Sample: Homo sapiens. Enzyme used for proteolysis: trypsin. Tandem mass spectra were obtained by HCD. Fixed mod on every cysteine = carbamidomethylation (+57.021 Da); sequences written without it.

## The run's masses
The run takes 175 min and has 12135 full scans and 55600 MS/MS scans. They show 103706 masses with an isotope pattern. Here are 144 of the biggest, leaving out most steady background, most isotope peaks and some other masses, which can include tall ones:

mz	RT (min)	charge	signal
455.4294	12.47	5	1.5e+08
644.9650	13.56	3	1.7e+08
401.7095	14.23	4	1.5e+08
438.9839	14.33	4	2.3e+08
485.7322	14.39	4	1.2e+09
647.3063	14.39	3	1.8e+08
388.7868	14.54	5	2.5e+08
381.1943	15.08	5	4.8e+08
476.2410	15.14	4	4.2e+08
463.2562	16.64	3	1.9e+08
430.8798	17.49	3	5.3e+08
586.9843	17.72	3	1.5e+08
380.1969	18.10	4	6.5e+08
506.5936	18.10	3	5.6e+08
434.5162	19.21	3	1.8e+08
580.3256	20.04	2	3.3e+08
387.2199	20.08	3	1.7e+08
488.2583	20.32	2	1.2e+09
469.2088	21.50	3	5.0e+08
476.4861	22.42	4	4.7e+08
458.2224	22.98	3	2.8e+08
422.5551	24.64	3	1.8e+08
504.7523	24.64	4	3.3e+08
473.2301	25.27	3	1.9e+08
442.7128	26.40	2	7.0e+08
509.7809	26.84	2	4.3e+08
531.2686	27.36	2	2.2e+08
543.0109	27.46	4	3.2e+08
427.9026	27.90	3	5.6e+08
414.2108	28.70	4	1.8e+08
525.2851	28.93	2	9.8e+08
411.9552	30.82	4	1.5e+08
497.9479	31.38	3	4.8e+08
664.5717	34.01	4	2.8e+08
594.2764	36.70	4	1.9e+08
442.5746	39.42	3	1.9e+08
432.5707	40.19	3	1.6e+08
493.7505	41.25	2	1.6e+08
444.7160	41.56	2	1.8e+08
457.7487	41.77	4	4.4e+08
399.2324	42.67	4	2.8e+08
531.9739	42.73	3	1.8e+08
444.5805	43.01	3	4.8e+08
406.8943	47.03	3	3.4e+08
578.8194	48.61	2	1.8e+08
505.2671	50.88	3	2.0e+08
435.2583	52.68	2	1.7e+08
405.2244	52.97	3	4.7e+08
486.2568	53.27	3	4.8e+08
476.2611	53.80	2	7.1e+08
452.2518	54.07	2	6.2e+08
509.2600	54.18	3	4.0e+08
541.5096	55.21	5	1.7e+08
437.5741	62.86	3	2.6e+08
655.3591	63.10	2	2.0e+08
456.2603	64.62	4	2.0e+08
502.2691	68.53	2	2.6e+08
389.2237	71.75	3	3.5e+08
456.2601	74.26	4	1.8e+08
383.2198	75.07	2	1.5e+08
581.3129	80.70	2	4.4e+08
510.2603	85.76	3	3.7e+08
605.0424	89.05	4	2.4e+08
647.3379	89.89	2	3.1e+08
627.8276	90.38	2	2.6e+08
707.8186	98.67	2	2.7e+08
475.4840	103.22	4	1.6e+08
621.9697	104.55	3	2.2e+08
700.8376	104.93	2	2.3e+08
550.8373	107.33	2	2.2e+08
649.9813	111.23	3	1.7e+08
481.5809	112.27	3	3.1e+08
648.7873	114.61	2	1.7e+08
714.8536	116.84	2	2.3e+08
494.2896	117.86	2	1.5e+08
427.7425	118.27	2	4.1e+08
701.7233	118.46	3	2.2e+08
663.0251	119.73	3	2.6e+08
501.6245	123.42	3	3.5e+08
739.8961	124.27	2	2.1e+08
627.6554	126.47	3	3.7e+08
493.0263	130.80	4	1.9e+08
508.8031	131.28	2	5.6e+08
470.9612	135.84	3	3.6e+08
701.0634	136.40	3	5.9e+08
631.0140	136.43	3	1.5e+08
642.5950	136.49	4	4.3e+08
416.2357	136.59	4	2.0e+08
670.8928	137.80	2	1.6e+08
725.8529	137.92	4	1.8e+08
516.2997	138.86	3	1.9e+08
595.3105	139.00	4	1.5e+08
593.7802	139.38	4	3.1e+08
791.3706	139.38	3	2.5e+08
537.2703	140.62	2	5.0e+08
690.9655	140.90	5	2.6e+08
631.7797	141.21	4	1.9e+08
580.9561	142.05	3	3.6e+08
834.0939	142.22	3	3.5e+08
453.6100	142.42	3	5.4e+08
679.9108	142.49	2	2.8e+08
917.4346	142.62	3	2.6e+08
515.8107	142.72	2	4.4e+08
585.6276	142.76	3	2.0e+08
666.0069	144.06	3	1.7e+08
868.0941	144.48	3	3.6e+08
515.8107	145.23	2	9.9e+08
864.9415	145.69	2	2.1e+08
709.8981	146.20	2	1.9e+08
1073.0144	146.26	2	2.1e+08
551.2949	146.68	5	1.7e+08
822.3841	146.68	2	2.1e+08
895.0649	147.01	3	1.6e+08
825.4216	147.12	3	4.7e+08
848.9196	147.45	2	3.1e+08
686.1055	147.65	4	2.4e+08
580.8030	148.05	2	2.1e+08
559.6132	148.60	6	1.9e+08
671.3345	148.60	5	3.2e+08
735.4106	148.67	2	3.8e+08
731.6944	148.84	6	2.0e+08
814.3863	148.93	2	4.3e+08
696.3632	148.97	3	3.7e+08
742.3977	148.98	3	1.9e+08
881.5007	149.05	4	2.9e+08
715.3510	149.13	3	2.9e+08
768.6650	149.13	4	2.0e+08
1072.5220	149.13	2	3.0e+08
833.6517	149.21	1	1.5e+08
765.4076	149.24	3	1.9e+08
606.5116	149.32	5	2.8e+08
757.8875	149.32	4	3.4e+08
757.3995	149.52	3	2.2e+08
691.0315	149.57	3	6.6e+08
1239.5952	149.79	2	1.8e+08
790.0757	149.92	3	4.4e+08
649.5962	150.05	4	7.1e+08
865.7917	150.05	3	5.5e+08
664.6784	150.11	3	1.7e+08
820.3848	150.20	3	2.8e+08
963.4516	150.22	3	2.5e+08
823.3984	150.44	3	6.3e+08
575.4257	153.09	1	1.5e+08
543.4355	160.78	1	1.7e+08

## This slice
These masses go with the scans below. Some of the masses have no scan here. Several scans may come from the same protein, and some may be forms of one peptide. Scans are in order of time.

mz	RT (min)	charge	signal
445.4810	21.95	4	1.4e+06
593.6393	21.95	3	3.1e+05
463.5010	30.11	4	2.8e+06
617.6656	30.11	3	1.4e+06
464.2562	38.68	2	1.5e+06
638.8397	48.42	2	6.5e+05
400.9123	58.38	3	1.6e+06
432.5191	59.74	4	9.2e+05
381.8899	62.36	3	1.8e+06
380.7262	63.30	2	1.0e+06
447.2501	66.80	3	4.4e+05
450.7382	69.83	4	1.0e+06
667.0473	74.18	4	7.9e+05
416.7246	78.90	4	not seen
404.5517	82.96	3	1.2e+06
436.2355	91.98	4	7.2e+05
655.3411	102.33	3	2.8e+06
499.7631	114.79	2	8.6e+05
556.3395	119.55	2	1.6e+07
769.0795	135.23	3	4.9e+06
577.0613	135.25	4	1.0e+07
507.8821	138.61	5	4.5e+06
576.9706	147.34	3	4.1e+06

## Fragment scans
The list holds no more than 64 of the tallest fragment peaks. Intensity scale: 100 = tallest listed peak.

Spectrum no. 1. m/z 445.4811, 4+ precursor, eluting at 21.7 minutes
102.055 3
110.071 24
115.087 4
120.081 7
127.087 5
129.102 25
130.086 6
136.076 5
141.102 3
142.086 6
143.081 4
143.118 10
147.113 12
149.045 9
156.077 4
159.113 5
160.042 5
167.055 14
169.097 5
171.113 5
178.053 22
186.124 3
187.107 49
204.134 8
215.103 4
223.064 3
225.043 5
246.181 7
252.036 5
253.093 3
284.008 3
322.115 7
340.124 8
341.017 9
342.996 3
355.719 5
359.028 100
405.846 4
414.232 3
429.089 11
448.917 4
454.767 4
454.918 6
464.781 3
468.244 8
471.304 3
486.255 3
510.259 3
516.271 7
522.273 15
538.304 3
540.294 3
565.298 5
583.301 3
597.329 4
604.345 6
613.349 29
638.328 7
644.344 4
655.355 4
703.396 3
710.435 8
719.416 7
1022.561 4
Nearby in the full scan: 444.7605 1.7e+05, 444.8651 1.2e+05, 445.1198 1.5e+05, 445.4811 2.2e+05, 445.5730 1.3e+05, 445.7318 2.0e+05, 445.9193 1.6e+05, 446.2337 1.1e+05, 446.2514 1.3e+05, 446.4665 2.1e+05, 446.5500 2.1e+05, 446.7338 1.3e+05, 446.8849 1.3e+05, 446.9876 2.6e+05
Possible peptides:
* DVSDHPAEERPTLKGK: highly likely, 90%
Assignments:
147.113,y1
204.134,y2
464.781,y8++
613.349,y11++
454.918,y12+++
522.273,y14+++
215.103,b2
129.102,y1-H2O
130.086,y1-NH3
186.124,y2-H2O
604.345,y11-H2O++
187.107,a2
322.115,int(SDH-H2O)
340.124,int(SDH)
102.055,immonium E
110.071,immonium H

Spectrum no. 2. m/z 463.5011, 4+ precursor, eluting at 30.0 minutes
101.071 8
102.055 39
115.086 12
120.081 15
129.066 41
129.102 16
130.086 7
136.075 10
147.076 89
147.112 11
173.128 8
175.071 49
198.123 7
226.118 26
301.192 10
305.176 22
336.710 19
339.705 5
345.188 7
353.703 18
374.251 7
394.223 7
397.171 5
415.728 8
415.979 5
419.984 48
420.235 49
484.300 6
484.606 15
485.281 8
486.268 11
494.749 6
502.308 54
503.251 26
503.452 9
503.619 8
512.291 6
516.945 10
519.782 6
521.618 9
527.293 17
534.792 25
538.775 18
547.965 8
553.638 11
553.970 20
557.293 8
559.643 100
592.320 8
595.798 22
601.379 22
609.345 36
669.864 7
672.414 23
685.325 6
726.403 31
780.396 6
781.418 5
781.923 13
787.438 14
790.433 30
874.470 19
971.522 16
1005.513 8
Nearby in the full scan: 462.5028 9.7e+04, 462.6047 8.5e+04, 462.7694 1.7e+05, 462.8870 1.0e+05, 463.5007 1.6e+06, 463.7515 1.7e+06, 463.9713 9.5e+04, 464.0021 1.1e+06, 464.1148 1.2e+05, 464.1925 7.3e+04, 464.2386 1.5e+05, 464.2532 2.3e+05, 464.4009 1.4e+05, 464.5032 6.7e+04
Possible peptides:
* SSPQIRNPPSDAVQRAK: almost certain, 99%
Assignments:
147.112,y1
374.251,y3
502.308,y4
601.379,y5
301.192,y5++
672.414,y6
336.710,y6++
787.438,y7
394.223,y7++
874.470,y8
971.522,y9
486.268,y9++
534.792,y10++
669.864,y12++
726.403,y13++
484.606,y13+++
790.433,y14++
527.293,y14+++
559.643,y15+++
419.984,y15++++
175.071,b2
129.102,y1-H2O
130.086,y1-NH3
484.300,y4-H2O
485.281,y4-NH3
781.923,y14-NH3++
147.076,a2
198.123,int(PQ-CO)
226.118,int(PQ)
397.171,int(PPSD)
512.291,int(QIRN)
609.345,int(PQIRN)
101.071,immonium Q
420.235,y15++++ isotope

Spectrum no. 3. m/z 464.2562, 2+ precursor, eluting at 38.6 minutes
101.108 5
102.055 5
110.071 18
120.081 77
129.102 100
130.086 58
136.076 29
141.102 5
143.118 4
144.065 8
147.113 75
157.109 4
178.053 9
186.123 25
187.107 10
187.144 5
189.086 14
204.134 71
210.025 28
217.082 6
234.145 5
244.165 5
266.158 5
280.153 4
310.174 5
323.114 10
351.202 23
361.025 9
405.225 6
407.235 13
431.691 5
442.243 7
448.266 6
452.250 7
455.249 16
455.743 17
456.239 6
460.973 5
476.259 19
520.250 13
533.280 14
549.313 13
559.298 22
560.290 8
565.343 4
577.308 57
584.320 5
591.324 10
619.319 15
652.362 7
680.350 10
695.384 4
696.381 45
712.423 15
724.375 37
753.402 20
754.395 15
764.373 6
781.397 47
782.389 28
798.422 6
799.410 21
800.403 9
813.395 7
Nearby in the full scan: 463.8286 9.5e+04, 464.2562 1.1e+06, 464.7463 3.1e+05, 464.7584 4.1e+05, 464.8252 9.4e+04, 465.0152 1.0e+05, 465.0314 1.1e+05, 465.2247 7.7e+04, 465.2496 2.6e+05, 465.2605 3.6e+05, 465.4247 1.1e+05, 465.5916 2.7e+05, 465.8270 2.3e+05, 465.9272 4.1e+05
Possible peptides:
* RTFATFGK: almost certain, 99%
Assignments:
147.113,y1
204.134,y2
351.202,y3
452.250,y4
405.225,b3
476.259,b4
577.308,b5
724.375,b6
781.397,b7
129.102,y1-H2O
130.086,y1-NH3
186.123,y2-H2O
187.107,y2-NH3
559.298,b5-H2O
280.153,b5-H2O++
764.373,b7-NH3
448.266,a4
549.313,a5
696.381,a6
753.402,a7
455.249,p-H2O++
455.743,p-NH3++
101.108,immonium K
120.081,immonium F

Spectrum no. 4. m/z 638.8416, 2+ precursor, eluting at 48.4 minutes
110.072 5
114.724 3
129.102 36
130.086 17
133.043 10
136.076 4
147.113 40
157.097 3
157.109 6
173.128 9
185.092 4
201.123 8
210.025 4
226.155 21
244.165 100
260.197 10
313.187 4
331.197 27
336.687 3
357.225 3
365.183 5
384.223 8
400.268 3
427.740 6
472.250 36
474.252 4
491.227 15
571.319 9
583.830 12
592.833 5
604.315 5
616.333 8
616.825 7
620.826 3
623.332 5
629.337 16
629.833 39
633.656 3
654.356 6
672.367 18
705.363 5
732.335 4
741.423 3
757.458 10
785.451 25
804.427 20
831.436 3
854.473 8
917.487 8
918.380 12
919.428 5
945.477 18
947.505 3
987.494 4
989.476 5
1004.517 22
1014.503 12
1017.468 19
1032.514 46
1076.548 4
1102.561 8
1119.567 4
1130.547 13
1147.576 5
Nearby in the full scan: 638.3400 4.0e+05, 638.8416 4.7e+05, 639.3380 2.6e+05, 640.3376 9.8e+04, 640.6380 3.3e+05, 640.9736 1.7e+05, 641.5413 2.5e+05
Possible peptides:
* RTVDVTICSPK picked at isotope +1: almost certain, 99%
Assignments:
147.113,y1
244.165,y2
331.197,y3
491.227,y4
604.315,y5
705.363,y6
804.427,y7
1119.567,y10
357.225,b3
472.250,b4
571.319,b5
672.367,b6
336.687,b6++
785.451,b7
945.477,b8
1032.514,b9
129.102,y1-H2O
130.086,y1-NH3
226.155,y2-H2O
313.187,y3-H2O
654.356,b6-H2O
384.223,b7-H2O++
1014.503,b9-H2O
757.458,a7
917.487,a8
1004.517,a9
629.337,p-H2O++
157.097,int(SP-CO)
173.128,int(TV-CO)
185.092,int(SP)
201.123,int(TV)
133.043,immonium C(cam)
629.833,p-H2O++ isotope

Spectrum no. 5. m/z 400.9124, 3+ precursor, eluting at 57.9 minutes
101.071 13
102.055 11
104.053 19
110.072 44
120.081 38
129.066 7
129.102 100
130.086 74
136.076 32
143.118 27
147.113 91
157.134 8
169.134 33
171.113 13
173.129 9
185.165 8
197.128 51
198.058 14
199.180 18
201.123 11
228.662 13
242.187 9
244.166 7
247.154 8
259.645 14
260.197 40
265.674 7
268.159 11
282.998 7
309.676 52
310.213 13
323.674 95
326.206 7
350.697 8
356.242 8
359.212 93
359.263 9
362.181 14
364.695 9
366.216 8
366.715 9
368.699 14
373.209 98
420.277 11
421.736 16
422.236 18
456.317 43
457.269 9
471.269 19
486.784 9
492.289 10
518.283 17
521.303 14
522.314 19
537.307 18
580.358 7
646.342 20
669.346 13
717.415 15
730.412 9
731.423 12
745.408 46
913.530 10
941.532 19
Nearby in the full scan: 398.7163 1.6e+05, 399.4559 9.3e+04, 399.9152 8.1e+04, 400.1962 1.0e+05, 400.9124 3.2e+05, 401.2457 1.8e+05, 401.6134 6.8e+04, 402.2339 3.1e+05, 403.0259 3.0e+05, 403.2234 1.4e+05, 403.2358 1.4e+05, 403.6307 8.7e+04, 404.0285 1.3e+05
Possible peptides:
* (-17.03)-QIHRQVPVLK: almost certain, 99%
Assignments:
147.113,y1
260.197,y2
359.263,y3
456.317,y4
228.662,y4++
420.277,y7++
326.206,y8+++
362.181,b3
518.283,b4
259.645,b4++
646.342,b5
323.674,b5++
745.408,b6
373.209,b6++
421.736,b7++
941.532,b8
471.269,b8++
129.102,y1-H2O
130.086,y1-NH3
242.187,y2-H2O
364.695,b6-NH3++
197.128,a2
717.415,a6
913.530,a8
310.213,int(PVL)
101.071,immonium Q
110.072,immonium H

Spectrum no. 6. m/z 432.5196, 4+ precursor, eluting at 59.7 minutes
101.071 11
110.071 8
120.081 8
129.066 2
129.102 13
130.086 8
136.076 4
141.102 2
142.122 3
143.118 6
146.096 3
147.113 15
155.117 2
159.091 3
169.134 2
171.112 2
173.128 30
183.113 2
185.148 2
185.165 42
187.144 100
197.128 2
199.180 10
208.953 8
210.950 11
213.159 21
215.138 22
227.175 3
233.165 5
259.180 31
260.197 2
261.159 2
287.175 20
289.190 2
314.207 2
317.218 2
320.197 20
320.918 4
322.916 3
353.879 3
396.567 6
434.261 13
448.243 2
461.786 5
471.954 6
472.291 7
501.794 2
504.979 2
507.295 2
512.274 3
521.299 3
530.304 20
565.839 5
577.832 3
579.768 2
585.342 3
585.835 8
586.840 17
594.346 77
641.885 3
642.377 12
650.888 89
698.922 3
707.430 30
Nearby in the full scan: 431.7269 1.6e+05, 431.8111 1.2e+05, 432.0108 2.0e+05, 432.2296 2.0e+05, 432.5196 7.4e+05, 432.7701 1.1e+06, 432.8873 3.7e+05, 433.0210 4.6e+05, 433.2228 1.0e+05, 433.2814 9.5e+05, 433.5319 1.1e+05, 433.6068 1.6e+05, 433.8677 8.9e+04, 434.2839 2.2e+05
Possible peptides:
* TLVLLGAHGVGRRHIK: almost certain, 99%
Assignments:
147.113,y1
260.197,y2
289.190,y7+++
461.786,y8++
353.879,y9+++
565.839,y10++
594.346,y11++
396.567,y11+++
650.888,y12++
434.261,y12+++
707.430,y13++
471.954,y13+++
504.979,y14+++
215.138,b2
314.207,b3
129.102,y1-H2O
130.086,y1-NH3
585.835,y11-NH3++
642.377,y12-NH3++
698.922,y13-NH3++
197.128,b2-H2O
472.291,b10-H2O++
187.144,a2
101.071,int(GA-CO)
129.066,int(GA)
143.118,int(LG-CO)
171.112,int(LG)
185.165,int(LV-CO)
199.180,int(LL-CO)
213.159,int(LV)
227.175,int(LL)
110.071,immonium H

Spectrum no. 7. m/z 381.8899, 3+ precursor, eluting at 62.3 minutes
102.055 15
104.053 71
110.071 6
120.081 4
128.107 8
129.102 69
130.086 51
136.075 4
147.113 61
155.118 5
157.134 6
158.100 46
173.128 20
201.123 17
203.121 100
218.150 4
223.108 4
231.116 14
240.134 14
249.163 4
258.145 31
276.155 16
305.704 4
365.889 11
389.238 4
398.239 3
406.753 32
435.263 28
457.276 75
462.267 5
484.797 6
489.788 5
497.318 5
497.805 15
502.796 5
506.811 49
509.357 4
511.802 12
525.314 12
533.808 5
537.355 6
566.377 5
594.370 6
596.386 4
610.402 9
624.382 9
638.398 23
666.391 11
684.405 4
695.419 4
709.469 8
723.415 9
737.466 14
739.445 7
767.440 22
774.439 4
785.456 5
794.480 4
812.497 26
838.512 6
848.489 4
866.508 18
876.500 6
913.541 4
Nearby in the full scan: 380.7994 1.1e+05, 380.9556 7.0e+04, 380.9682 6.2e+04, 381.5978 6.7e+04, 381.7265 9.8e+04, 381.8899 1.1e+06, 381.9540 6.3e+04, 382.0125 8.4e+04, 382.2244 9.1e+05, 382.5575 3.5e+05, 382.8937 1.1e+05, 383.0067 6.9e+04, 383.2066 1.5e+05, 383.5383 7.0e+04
Possible peptides:
* MVTPRGIIEK: almost certain, 99%
Assignments:
147.113,y1
276.155,y2
389.238,y3
812.497,y7
406.753,y7++
913.541,y8
457.276,y8++
506.811,y9++
231.116,b2
129.102,y1-H2O
130.086,y1-NH3
258.145,y2-H2O
794.480,y7-H2O
398.239,y7-NH3++
497.805,y9-H2O++
203.121,a2
173.128,int(VT-CO)
201.123,int(VT)
666.391,int(PRGIIE)
102.055,immonium E
104.053,immonium M

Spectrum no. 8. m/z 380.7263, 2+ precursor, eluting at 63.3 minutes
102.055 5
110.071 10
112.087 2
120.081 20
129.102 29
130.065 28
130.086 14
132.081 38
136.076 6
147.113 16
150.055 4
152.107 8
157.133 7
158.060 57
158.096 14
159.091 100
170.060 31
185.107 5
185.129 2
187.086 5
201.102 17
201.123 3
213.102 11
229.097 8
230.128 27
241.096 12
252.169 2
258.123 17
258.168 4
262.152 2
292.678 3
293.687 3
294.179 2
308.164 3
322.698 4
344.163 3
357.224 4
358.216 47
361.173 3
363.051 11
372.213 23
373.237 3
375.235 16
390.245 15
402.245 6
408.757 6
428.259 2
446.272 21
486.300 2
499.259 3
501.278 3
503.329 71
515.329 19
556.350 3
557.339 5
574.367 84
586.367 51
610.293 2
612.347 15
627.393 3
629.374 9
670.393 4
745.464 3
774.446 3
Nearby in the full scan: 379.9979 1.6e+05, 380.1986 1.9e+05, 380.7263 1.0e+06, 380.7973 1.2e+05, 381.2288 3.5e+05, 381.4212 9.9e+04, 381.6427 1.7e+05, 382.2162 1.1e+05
Possible peptides:
* WKGKGGK: highly likely, 95%
Assignments:
147.113,y1
446.272,y5
574.367,y6
129.102,y1-H2O
130.086,y1-NH3
557.339,y6-NH3
372.213,p-NH3++
159.091,immonium W

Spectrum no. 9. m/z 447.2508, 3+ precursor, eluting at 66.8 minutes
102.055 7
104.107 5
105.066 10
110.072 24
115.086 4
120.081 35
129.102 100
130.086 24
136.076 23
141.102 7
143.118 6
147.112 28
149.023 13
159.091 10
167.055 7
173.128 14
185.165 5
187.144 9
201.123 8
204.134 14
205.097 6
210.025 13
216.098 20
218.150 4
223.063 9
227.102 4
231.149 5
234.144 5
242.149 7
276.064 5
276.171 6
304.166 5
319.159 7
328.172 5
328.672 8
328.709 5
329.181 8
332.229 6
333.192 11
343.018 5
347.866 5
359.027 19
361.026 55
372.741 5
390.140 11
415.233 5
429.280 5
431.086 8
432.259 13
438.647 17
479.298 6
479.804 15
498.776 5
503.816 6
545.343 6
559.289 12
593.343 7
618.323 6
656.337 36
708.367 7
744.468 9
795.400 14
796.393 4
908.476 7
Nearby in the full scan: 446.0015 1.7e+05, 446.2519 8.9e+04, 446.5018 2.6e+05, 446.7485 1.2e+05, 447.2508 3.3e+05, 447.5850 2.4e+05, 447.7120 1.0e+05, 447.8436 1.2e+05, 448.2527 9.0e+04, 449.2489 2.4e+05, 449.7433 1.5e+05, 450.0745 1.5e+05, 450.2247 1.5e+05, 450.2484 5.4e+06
Possible peptides:
* KFGVLSDNFKGK: almost certain, 99%
Assignments:
147.112,y1
204.134,y2
332.229,y3
479.298,y4
593.343,y5
708.367,y6
795.400,y7
908.476,y8
276.171,b2
333.192,b3
432.259,b4
545.343,b5
129.102,y1-H2O
130.086,y1-NH3
415.233,b4-NH3
304.166,int(FGV)
120.081,immonium F

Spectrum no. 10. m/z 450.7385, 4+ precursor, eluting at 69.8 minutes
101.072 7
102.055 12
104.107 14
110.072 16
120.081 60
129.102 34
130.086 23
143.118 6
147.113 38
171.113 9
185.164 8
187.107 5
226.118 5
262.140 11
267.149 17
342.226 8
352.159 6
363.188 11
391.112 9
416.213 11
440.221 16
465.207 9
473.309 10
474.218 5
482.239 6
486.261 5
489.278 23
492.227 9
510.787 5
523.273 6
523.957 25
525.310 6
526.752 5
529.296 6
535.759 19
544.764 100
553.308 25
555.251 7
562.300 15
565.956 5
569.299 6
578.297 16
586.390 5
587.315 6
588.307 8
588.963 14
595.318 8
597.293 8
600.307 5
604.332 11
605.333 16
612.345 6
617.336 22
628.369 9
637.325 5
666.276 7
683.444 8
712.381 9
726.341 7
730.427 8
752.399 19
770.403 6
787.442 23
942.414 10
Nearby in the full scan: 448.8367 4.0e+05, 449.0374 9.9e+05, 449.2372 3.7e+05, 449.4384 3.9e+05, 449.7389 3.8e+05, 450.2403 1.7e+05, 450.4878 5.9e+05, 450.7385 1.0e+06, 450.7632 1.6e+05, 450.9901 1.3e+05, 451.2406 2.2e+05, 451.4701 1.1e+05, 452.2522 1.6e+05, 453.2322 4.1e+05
Possible peptides:
* NDIRLVPRDVEETDK picked at isotope +1: almost certain, 99%
Assignments:
147.113,y1
262.140,y2
363.188,y3
492.227,y4
544.764,y9++
486.261,y12+++
523.957,y13+++
562.300,y14+++
612.345,b5
129.102,y1-H2O
130.086,y1-NH3
474.218,y4-H2O
352.159,y6-NH3++
535.759,y9-H2O++
482.239,b4-NH3
595.318,b5-NH3
726.341,int(PRDVEE)
102.055,immonium E

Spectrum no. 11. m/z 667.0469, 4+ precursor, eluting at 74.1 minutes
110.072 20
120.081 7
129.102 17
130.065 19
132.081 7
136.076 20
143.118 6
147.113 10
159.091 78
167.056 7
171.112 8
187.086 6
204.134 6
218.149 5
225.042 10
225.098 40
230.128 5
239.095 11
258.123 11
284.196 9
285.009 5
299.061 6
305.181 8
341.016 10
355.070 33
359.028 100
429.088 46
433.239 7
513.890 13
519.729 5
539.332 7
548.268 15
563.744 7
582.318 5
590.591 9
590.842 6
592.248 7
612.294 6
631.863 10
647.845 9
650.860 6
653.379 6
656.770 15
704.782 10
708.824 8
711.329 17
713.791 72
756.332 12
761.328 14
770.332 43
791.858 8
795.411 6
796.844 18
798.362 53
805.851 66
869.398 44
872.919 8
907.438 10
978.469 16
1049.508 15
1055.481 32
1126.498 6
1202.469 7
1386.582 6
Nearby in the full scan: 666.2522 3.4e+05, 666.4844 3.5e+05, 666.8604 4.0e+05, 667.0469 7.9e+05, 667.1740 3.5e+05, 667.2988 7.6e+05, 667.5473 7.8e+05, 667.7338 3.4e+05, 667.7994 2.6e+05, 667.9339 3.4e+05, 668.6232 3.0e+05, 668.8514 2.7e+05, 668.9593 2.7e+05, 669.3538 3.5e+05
Possible peptides:
* HSPESSRGQCGENLAWASYDQTGK: almost certain, 99%
Assignments:
147.113,y1
204.134,y2
305.181,y3
433.239,y4
548.268,y5
711.329,y6
798.362,y7
869.398,y8
1055.481,y9
225.098,b2
592.248,b11++
656.770,b12++
713.791,b13++
770.332,b14++
513.890,b14+++
805.851,b15++
129.102,y1-H2O
519.729,y9-NH3++
704.782,b13-H2O++
761.328,b14-H2O++
796.844,b15-H2O++
230.128,int(AW-CO)
258.123,int(AW)
110.072,immonium H
136.076,immonium Y
159.091,immonium W

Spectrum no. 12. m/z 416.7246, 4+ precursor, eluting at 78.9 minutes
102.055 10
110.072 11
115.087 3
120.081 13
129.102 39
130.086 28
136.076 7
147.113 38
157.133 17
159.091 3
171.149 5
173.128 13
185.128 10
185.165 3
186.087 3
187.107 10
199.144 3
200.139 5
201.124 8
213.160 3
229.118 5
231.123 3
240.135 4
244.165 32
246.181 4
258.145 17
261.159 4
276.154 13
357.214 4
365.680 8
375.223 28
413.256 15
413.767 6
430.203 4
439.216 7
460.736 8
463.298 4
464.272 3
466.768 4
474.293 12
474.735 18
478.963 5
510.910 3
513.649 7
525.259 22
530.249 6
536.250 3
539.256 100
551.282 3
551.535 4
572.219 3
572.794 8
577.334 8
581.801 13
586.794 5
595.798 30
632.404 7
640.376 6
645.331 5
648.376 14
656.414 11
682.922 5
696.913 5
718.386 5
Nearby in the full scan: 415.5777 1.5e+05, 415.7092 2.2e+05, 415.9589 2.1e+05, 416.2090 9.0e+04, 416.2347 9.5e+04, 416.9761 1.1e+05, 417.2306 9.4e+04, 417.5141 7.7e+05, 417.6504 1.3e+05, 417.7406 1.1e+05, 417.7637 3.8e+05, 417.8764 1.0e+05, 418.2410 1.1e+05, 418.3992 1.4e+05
Possible peptides:
* TRGDGSRFAELVVEK: almost certain, 99%
Assignments:
147.113,y1
276.154,y2
375.223,y3
474.293,y4
430.203,b4
365.680,b7++
439.216,b8++
474.735,b9++
539.256,b10++
595.798,b11++
645.331,b12++
129.102,y1-H2O
130.086,y1-NH3
258.145,y2-H2O
357.214,y3-H2O
530.249,b10-H2O++
586.794,b11-H2O++
171.149,int(VV-CO)
185.165,int(LV-CO)
199.144,int(VV)
201.124,int(VE-CO)
213.160,int(LV)
229.118,int(VE)
102.055,immonium E
120.081,immonium F

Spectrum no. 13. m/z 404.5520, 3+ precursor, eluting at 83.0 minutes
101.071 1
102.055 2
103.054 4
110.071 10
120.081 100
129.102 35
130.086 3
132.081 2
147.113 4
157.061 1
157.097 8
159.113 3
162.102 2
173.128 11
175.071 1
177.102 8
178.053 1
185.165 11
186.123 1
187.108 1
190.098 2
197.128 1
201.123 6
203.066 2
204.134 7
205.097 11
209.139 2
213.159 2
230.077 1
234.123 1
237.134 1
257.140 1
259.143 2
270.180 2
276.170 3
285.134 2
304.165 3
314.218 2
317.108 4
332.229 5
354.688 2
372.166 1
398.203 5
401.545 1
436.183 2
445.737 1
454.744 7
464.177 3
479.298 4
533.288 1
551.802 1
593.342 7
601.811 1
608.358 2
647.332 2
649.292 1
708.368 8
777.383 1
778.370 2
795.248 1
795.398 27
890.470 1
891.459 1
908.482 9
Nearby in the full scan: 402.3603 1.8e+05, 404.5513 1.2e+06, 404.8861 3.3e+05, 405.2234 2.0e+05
Relative to scan 9, the neutral mass is about 128.10 Da lighter. Shared peaks include scan 9's y1, y2, y3, y4, y5, y6, y7 and y8. Shifted by that mass: scan 9's b3 to 205.097 (b2 here), b4 to 304.165 (b3 here).
Possible peptides:
* FGVLSDNFKGK: almost certain, 99%
Assignments:
147.113,y1
204.134,y2
332.229,y3
479.298,y4
593.342,y5
708.368,y6
354.688,y6++
795.398,y7
398.203,y7++
908.482,y8
454.744,y8++
205.097,b2
304.165,b3
129.102,y1-H2O
130.086,y1-NH3
186.123,y2-H2O
187.108,y2-NH3
314.218,y3-H2O
777.383,y7-H2O
778.370,y7-NH3
890.470,y8-H2O
891.459,y8-NH3
445.737,y8-H2O++
177.102,a2
276.170,a3
157.097,int(GV)
173.128,int(LS-CO)
175.071,int(SD-CO)
185.165,int(VL-CO)
201.123,int(LS)
203.066,int(SD)
213.159,int(VL)
230.077,int(DN)
270.180,int(GVL)
317.108,int(SDN)
464.177,int(SDNF)
120.081,immonium F

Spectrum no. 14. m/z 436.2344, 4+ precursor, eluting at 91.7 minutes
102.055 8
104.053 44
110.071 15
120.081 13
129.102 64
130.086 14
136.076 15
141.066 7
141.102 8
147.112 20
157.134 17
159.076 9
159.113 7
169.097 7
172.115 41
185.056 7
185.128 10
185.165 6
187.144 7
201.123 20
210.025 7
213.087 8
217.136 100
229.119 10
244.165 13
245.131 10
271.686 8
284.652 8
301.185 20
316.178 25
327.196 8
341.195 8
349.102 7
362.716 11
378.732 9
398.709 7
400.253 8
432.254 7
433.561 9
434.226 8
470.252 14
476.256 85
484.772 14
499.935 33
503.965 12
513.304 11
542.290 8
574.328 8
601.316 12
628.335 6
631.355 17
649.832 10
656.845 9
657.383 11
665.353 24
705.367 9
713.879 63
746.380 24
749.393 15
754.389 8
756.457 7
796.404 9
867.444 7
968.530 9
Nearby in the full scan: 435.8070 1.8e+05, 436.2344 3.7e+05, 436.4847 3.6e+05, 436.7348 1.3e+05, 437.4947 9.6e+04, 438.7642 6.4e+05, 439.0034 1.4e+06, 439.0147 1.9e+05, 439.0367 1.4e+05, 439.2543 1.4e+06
Possible peptides:
* MIAPQRWIDAQREK: almost certain, 99%
Assignments:
147.112,y1
432.254,y3
631.355,y5
316.178,y5++
746.380,y6
601.316,y9++
665.353,y10++
713.879,y11++
476.256,y11+++
749.393,y12++
499.935,y12+++
245.131,b2
129.102,y1-H2O
130.086,y1-NH3
656.845,y10-NH3++
705.367,y11-NH3++
217.136,a2
141.102,int(AP-CO)
157.134,int(IA-CO)
169.097,int(AP)
185.128,int(IA)
201.123,int(ID-CO)
229.119,int(ID)
796.404,int(PQRWID)
102.055,immonium E
104.053,immonium M

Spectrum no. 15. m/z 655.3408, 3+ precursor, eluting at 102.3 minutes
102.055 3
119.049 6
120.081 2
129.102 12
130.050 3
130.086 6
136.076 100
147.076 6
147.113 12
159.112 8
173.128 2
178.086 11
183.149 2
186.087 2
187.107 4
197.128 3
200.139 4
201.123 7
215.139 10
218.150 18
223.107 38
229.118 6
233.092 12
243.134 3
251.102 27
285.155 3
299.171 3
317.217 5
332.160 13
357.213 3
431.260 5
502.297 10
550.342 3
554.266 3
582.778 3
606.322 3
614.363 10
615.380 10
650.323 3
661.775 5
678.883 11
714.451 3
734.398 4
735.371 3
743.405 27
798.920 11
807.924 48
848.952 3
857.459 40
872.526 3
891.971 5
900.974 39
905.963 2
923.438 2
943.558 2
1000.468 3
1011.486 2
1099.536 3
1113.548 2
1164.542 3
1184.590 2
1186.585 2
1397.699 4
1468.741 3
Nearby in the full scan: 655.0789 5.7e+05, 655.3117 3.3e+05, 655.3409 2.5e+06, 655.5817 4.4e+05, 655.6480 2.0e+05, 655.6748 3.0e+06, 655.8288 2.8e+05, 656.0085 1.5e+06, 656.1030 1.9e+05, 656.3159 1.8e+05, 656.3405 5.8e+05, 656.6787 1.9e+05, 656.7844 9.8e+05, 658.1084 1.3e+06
Possible peptides:
* YSVEEEQRAGTVIANVAK: almost certain, 99%
Assignments:
147.113,y1
218.150,y2
317.217,y3
159.112,y3++
431.260,y4
502.297,y5
615.380,y6
714.451,y7
872.526,y9
943.558,y10
614.363,y12++
678.883,y13++
743.405,y14++
807.924,y15++
857.459,y16++
900.974,y17++
251.102,b2
129.102,y1-H2O
130.086,y1-NH3
200.139,y2-H2O
201.123,y2-NH3
734.398,y14-H2O++
798.920,y15-H2O++
848.952,y16-NH3++
891.971,y17-H2O++
233.092,b2-H2O
332.160,b3-H2O
223.107,a2
186.087,int(AN)
187.107,int(SV)
229.118,int(VE)
285.155,int(ANV)
299.171,int(IAN)
102.055,immonium E
136.076,immonium Y

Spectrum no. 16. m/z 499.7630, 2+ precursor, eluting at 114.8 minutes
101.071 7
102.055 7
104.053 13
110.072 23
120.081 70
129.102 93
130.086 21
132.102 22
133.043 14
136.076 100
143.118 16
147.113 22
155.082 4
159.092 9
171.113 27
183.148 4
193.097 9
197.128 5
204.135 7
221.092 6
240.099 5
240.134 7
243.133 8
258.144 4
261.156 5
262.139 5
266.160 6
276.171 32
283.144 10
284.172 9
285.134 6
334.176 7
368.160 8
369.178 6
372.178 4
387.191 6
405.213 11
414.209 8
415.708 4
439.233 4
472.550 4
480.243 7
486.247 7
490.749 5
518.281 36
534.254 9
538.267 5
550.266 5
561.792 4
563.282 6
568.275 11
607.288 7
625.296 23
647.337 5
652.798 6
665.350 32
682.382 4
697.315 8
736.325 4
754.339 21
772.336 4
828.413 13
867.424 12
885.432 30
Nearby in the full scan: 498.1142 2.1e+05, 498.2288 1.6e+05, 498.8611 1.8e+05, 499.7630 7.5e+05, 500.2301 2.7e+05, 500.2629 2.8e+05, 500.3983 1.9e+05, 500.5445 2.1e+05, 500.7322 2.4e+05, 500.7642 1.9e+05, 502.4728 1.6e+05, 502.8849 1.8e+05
Possible peptides:
* LGYFKEEL: more likely than not, 80%
Assignments:
132.102,y1
518.281,y4
665.350,y5
828.413,y6
885.432,y7
171.113,b2
334.176,b3
867.424,b7
243.133,y2-H2O
372.178,y3-H2O
647.337,y5-H2O
143.118,a2
193.097,int(GY-CO)
221.092,int(GY)
240.134,int(KE-H2O)
258.144,int(KE)
276.171,int(FK)
368.160,int(GYF)
405.213,int(FKE)
439.233,int(YFK)
534.254,int(FKEE)
568.275,int(YFKE)
102.055,immonium E
120.081,immonium F
136.076,immonium Y

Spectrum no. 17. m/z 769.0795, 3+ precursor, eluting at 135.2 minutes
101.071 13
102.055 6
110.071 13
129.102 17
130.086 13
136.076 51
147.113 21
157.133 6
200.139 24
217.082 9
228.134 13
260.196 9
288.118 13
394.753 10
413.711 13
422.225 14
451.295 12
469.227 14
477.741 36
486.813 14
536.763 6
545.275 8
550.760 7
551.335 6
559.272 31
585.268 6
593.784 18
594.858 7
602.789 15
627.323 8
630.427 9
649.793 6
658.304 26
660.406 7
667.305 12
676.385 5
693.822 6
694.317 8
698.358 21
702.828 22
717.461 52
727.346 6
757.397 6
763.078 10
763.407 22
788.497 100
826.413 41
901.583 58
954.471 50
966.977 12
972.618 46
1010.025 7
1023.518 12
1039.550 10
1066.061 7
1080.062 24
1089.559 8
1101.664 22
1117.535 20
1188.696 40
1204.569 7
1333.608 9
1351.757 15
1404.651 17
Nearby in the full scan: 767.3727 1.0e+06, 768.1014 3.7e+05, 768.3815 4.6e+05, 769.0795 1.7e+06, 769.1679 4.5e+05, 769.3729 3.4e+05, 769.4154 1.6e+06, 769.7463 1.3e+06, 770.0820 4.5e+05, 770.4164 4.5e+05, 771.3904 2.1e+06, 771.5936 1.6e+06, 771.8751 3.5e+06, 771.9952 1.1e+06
Possible peptides:
* NLNREAQQYSEALASTRILK: almost certain, 99%
Assignments:
147.113,y1
260.196,y2
630.427,y5
717.461,y6
788.497,y7
394.753,y7++
901.583,y8
451.295,y8++
972.618,y9
486.813,y9++
1101.664,y10
551.335,y10++
1188.696,y11
1351.757,y12
676.385,y12++
1039.550,y18++
228.134,b2
627.323,b5
698.358,b6
826.413,b7
413.711,b7++
954.471,b8
477.741,b8++
1117.535,b9
559.272,b9++
1204.569,b10
602.789,b10++
1333.608,b11
667.305,b11++
1404.651,b12
702.828,b12++
966.977,b17++
1023.518,b18++
1080.062,b19++
129.102,y1-H2O
130.086,y1-NH3
469.227,b8-NH3++
550.760,b9-NH3++
593.784,b10-H2O++
658.304,b11-H2O++
693.822,b12-H2O++
694.317,b12-NH3++
200.139,a2
763.078,p-H2O+++
763.407,p-NH3+++
217.082,int(SE)
288.118,int(SEA)
101.071,immonium Q
102.055,immonium E
136.076,immonium Y

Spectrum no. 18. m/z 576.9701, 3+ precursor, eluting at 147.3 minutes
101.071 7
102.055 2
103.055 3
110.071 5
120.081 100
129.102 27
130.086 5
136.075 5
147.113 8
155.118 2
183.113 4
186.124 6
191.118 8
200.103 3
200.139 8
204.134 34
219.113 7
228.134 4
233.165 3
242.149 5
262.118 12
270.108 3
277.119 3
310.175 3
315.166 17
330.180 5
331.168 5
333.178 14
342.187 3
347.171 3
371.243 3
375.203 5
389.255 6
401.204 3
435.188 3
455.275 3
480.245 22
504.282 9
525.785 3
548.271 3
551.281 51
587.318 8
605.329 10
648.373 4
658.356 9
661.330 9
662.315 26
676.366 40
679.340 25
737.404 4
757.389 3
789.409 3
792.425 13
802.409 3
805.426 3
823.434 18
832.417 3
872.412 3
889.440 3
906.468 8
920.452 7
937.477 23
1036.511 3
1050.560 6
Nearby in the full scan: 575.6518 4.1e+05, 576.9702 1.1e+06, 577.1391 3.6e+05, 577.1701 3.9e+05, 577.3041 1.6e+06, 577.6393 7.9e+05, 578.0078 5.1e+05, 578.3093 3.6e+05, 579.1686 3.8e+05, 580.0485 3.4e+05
Possible peptides:
* KFLDTAFNLQAFEGK: almost certain, 99%
Assignments:
147.113,y1
204.134,y2
333.178,y3
480.245,y4
551.281,y5
679.340,y6
792.425,y7
906.468,y8
389.255,b3
504.282,b4
605.329,b5
676.366,b6
823.434,b7
937.477,b8
1050.560,b9
525.785,b9++
129.102,y1-H2O
130.086,y1-NH3
315.166,y3-H2O
661.330,y6-H2O
662.315,y6-NH3
331.168,y6-H2O++
889.440,y8-NH3
1036.511,y9-NH3
371.243,b3-H2O
186.124,b3-H2O++
587.318,b5-H2O
658.356,b6-H2O
805.426,b7-H2O
920.452,b8-NH3
648.373,a6
191.118,int(AF-CO)
200.103,int(QA)
200.139,int(NL-CO)
219.113,int(AF)
228.134,int(NL)
242.149,int(LQ)
262.118,int(FN)
277.119,int(FE)
347.171,int(QAF)
375.203,int(FNL)
401.204,int(LDTA)
435.188,int(DTAF)
101.071,immonium Q
102.055,immonium E
120.081,immonium F

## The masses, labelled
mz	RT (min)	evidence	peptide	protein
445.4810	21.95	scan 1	DVSDHPAEERPTLKGK	PCDH19
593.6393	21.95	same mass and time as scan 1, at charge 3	DVSDHPAEERPTLKGK	PCDH19
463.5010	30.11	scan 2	SSPQIRNPPSDAVQRAK	CASK
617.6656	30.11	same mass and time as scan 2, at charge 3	SSPQIRNPPSDAVQRAK	CASK
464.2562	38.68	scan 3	RTFATFGK	PCDH19
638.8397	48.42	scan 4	RTVDVTICSPK picked at isotope +1	PCDH19
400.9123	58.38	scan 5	(-17.03)-QIHRQVPVLK	OGDHL
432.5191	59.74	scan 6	TLVLLGAHGVGRRHIK	CASK
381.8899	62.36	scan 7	MVTPRGIIEK	AGPS
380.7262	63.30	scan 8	WKGKGGK	PPIL4
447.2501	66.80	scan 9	KFGVLSDNFKGK	PPAT
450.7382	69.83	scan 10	NDIRLVPRDVEETDK picked at isotope +1	PCDH19
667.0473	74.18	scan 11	HSPESSRGQCGENLAWASYDQTGK	GLIPR2
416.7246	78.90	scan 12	TRGDGSRFAELVVEK	PCDH19
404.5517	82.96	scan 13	FGVLSDNFKGK	PPAT
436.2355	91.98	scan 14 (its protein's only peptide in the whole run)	MIAPQRWIDAQREK	SPG7 (rests on one peptide)
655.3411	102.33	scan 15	YSVEEEQRAGTVIANVAK	PCDH19
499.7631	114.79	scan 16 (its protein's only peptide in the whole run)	LGYFKEEL (uncertain)	RAB3IP, if the peptide is right (rests on one peptide)
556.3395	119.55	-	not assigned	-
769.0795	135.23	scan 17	NLNREAQQYSEALASTRILK	GLIPR2
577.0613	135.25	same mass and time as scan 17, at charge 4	NLNREAQQYSEALASTRILK	GLIPR2
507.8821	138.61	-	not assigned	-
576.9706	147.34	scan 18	KFLDTAFNLQAFEGK	OGDHL

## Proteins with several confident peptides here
- Scans 1, 3, 4, 10, 12 and 15: 6 peptides of Protocadherin-19 (PCDH19, Q8TAB3). These scans cover residues 27-44, 180-194, 784-798 and 1013-1047 of its 1148 residues.
- Scans 2 and 6: 2 peptides of Peripheral plasma membrane protein CASK (CASK, O14936). These scans cover residues 394-410 and 741-756 of its 926 residues.
- Scans 5 and 18: 2 peptides of 2-oxoglutarate dehydrogenase-like, mitochondrial (OGDHL, Q9ULD0). These scans cover residues 516-525 and 994-1008 of its 1010 residues.
- Scans 9 and 13: 2 peptides of Amidophosphoribosyltransferase (PPAT, Q06203). These scans cover residues 372-383 of its 517 residues.
- Scans 11 and 17: 2 peptides of Golgi-associated plant pathogenesis-related protein 1 (GLIPR2, Q9H4G4). These scans cover residues 34-77 of its 154 residues.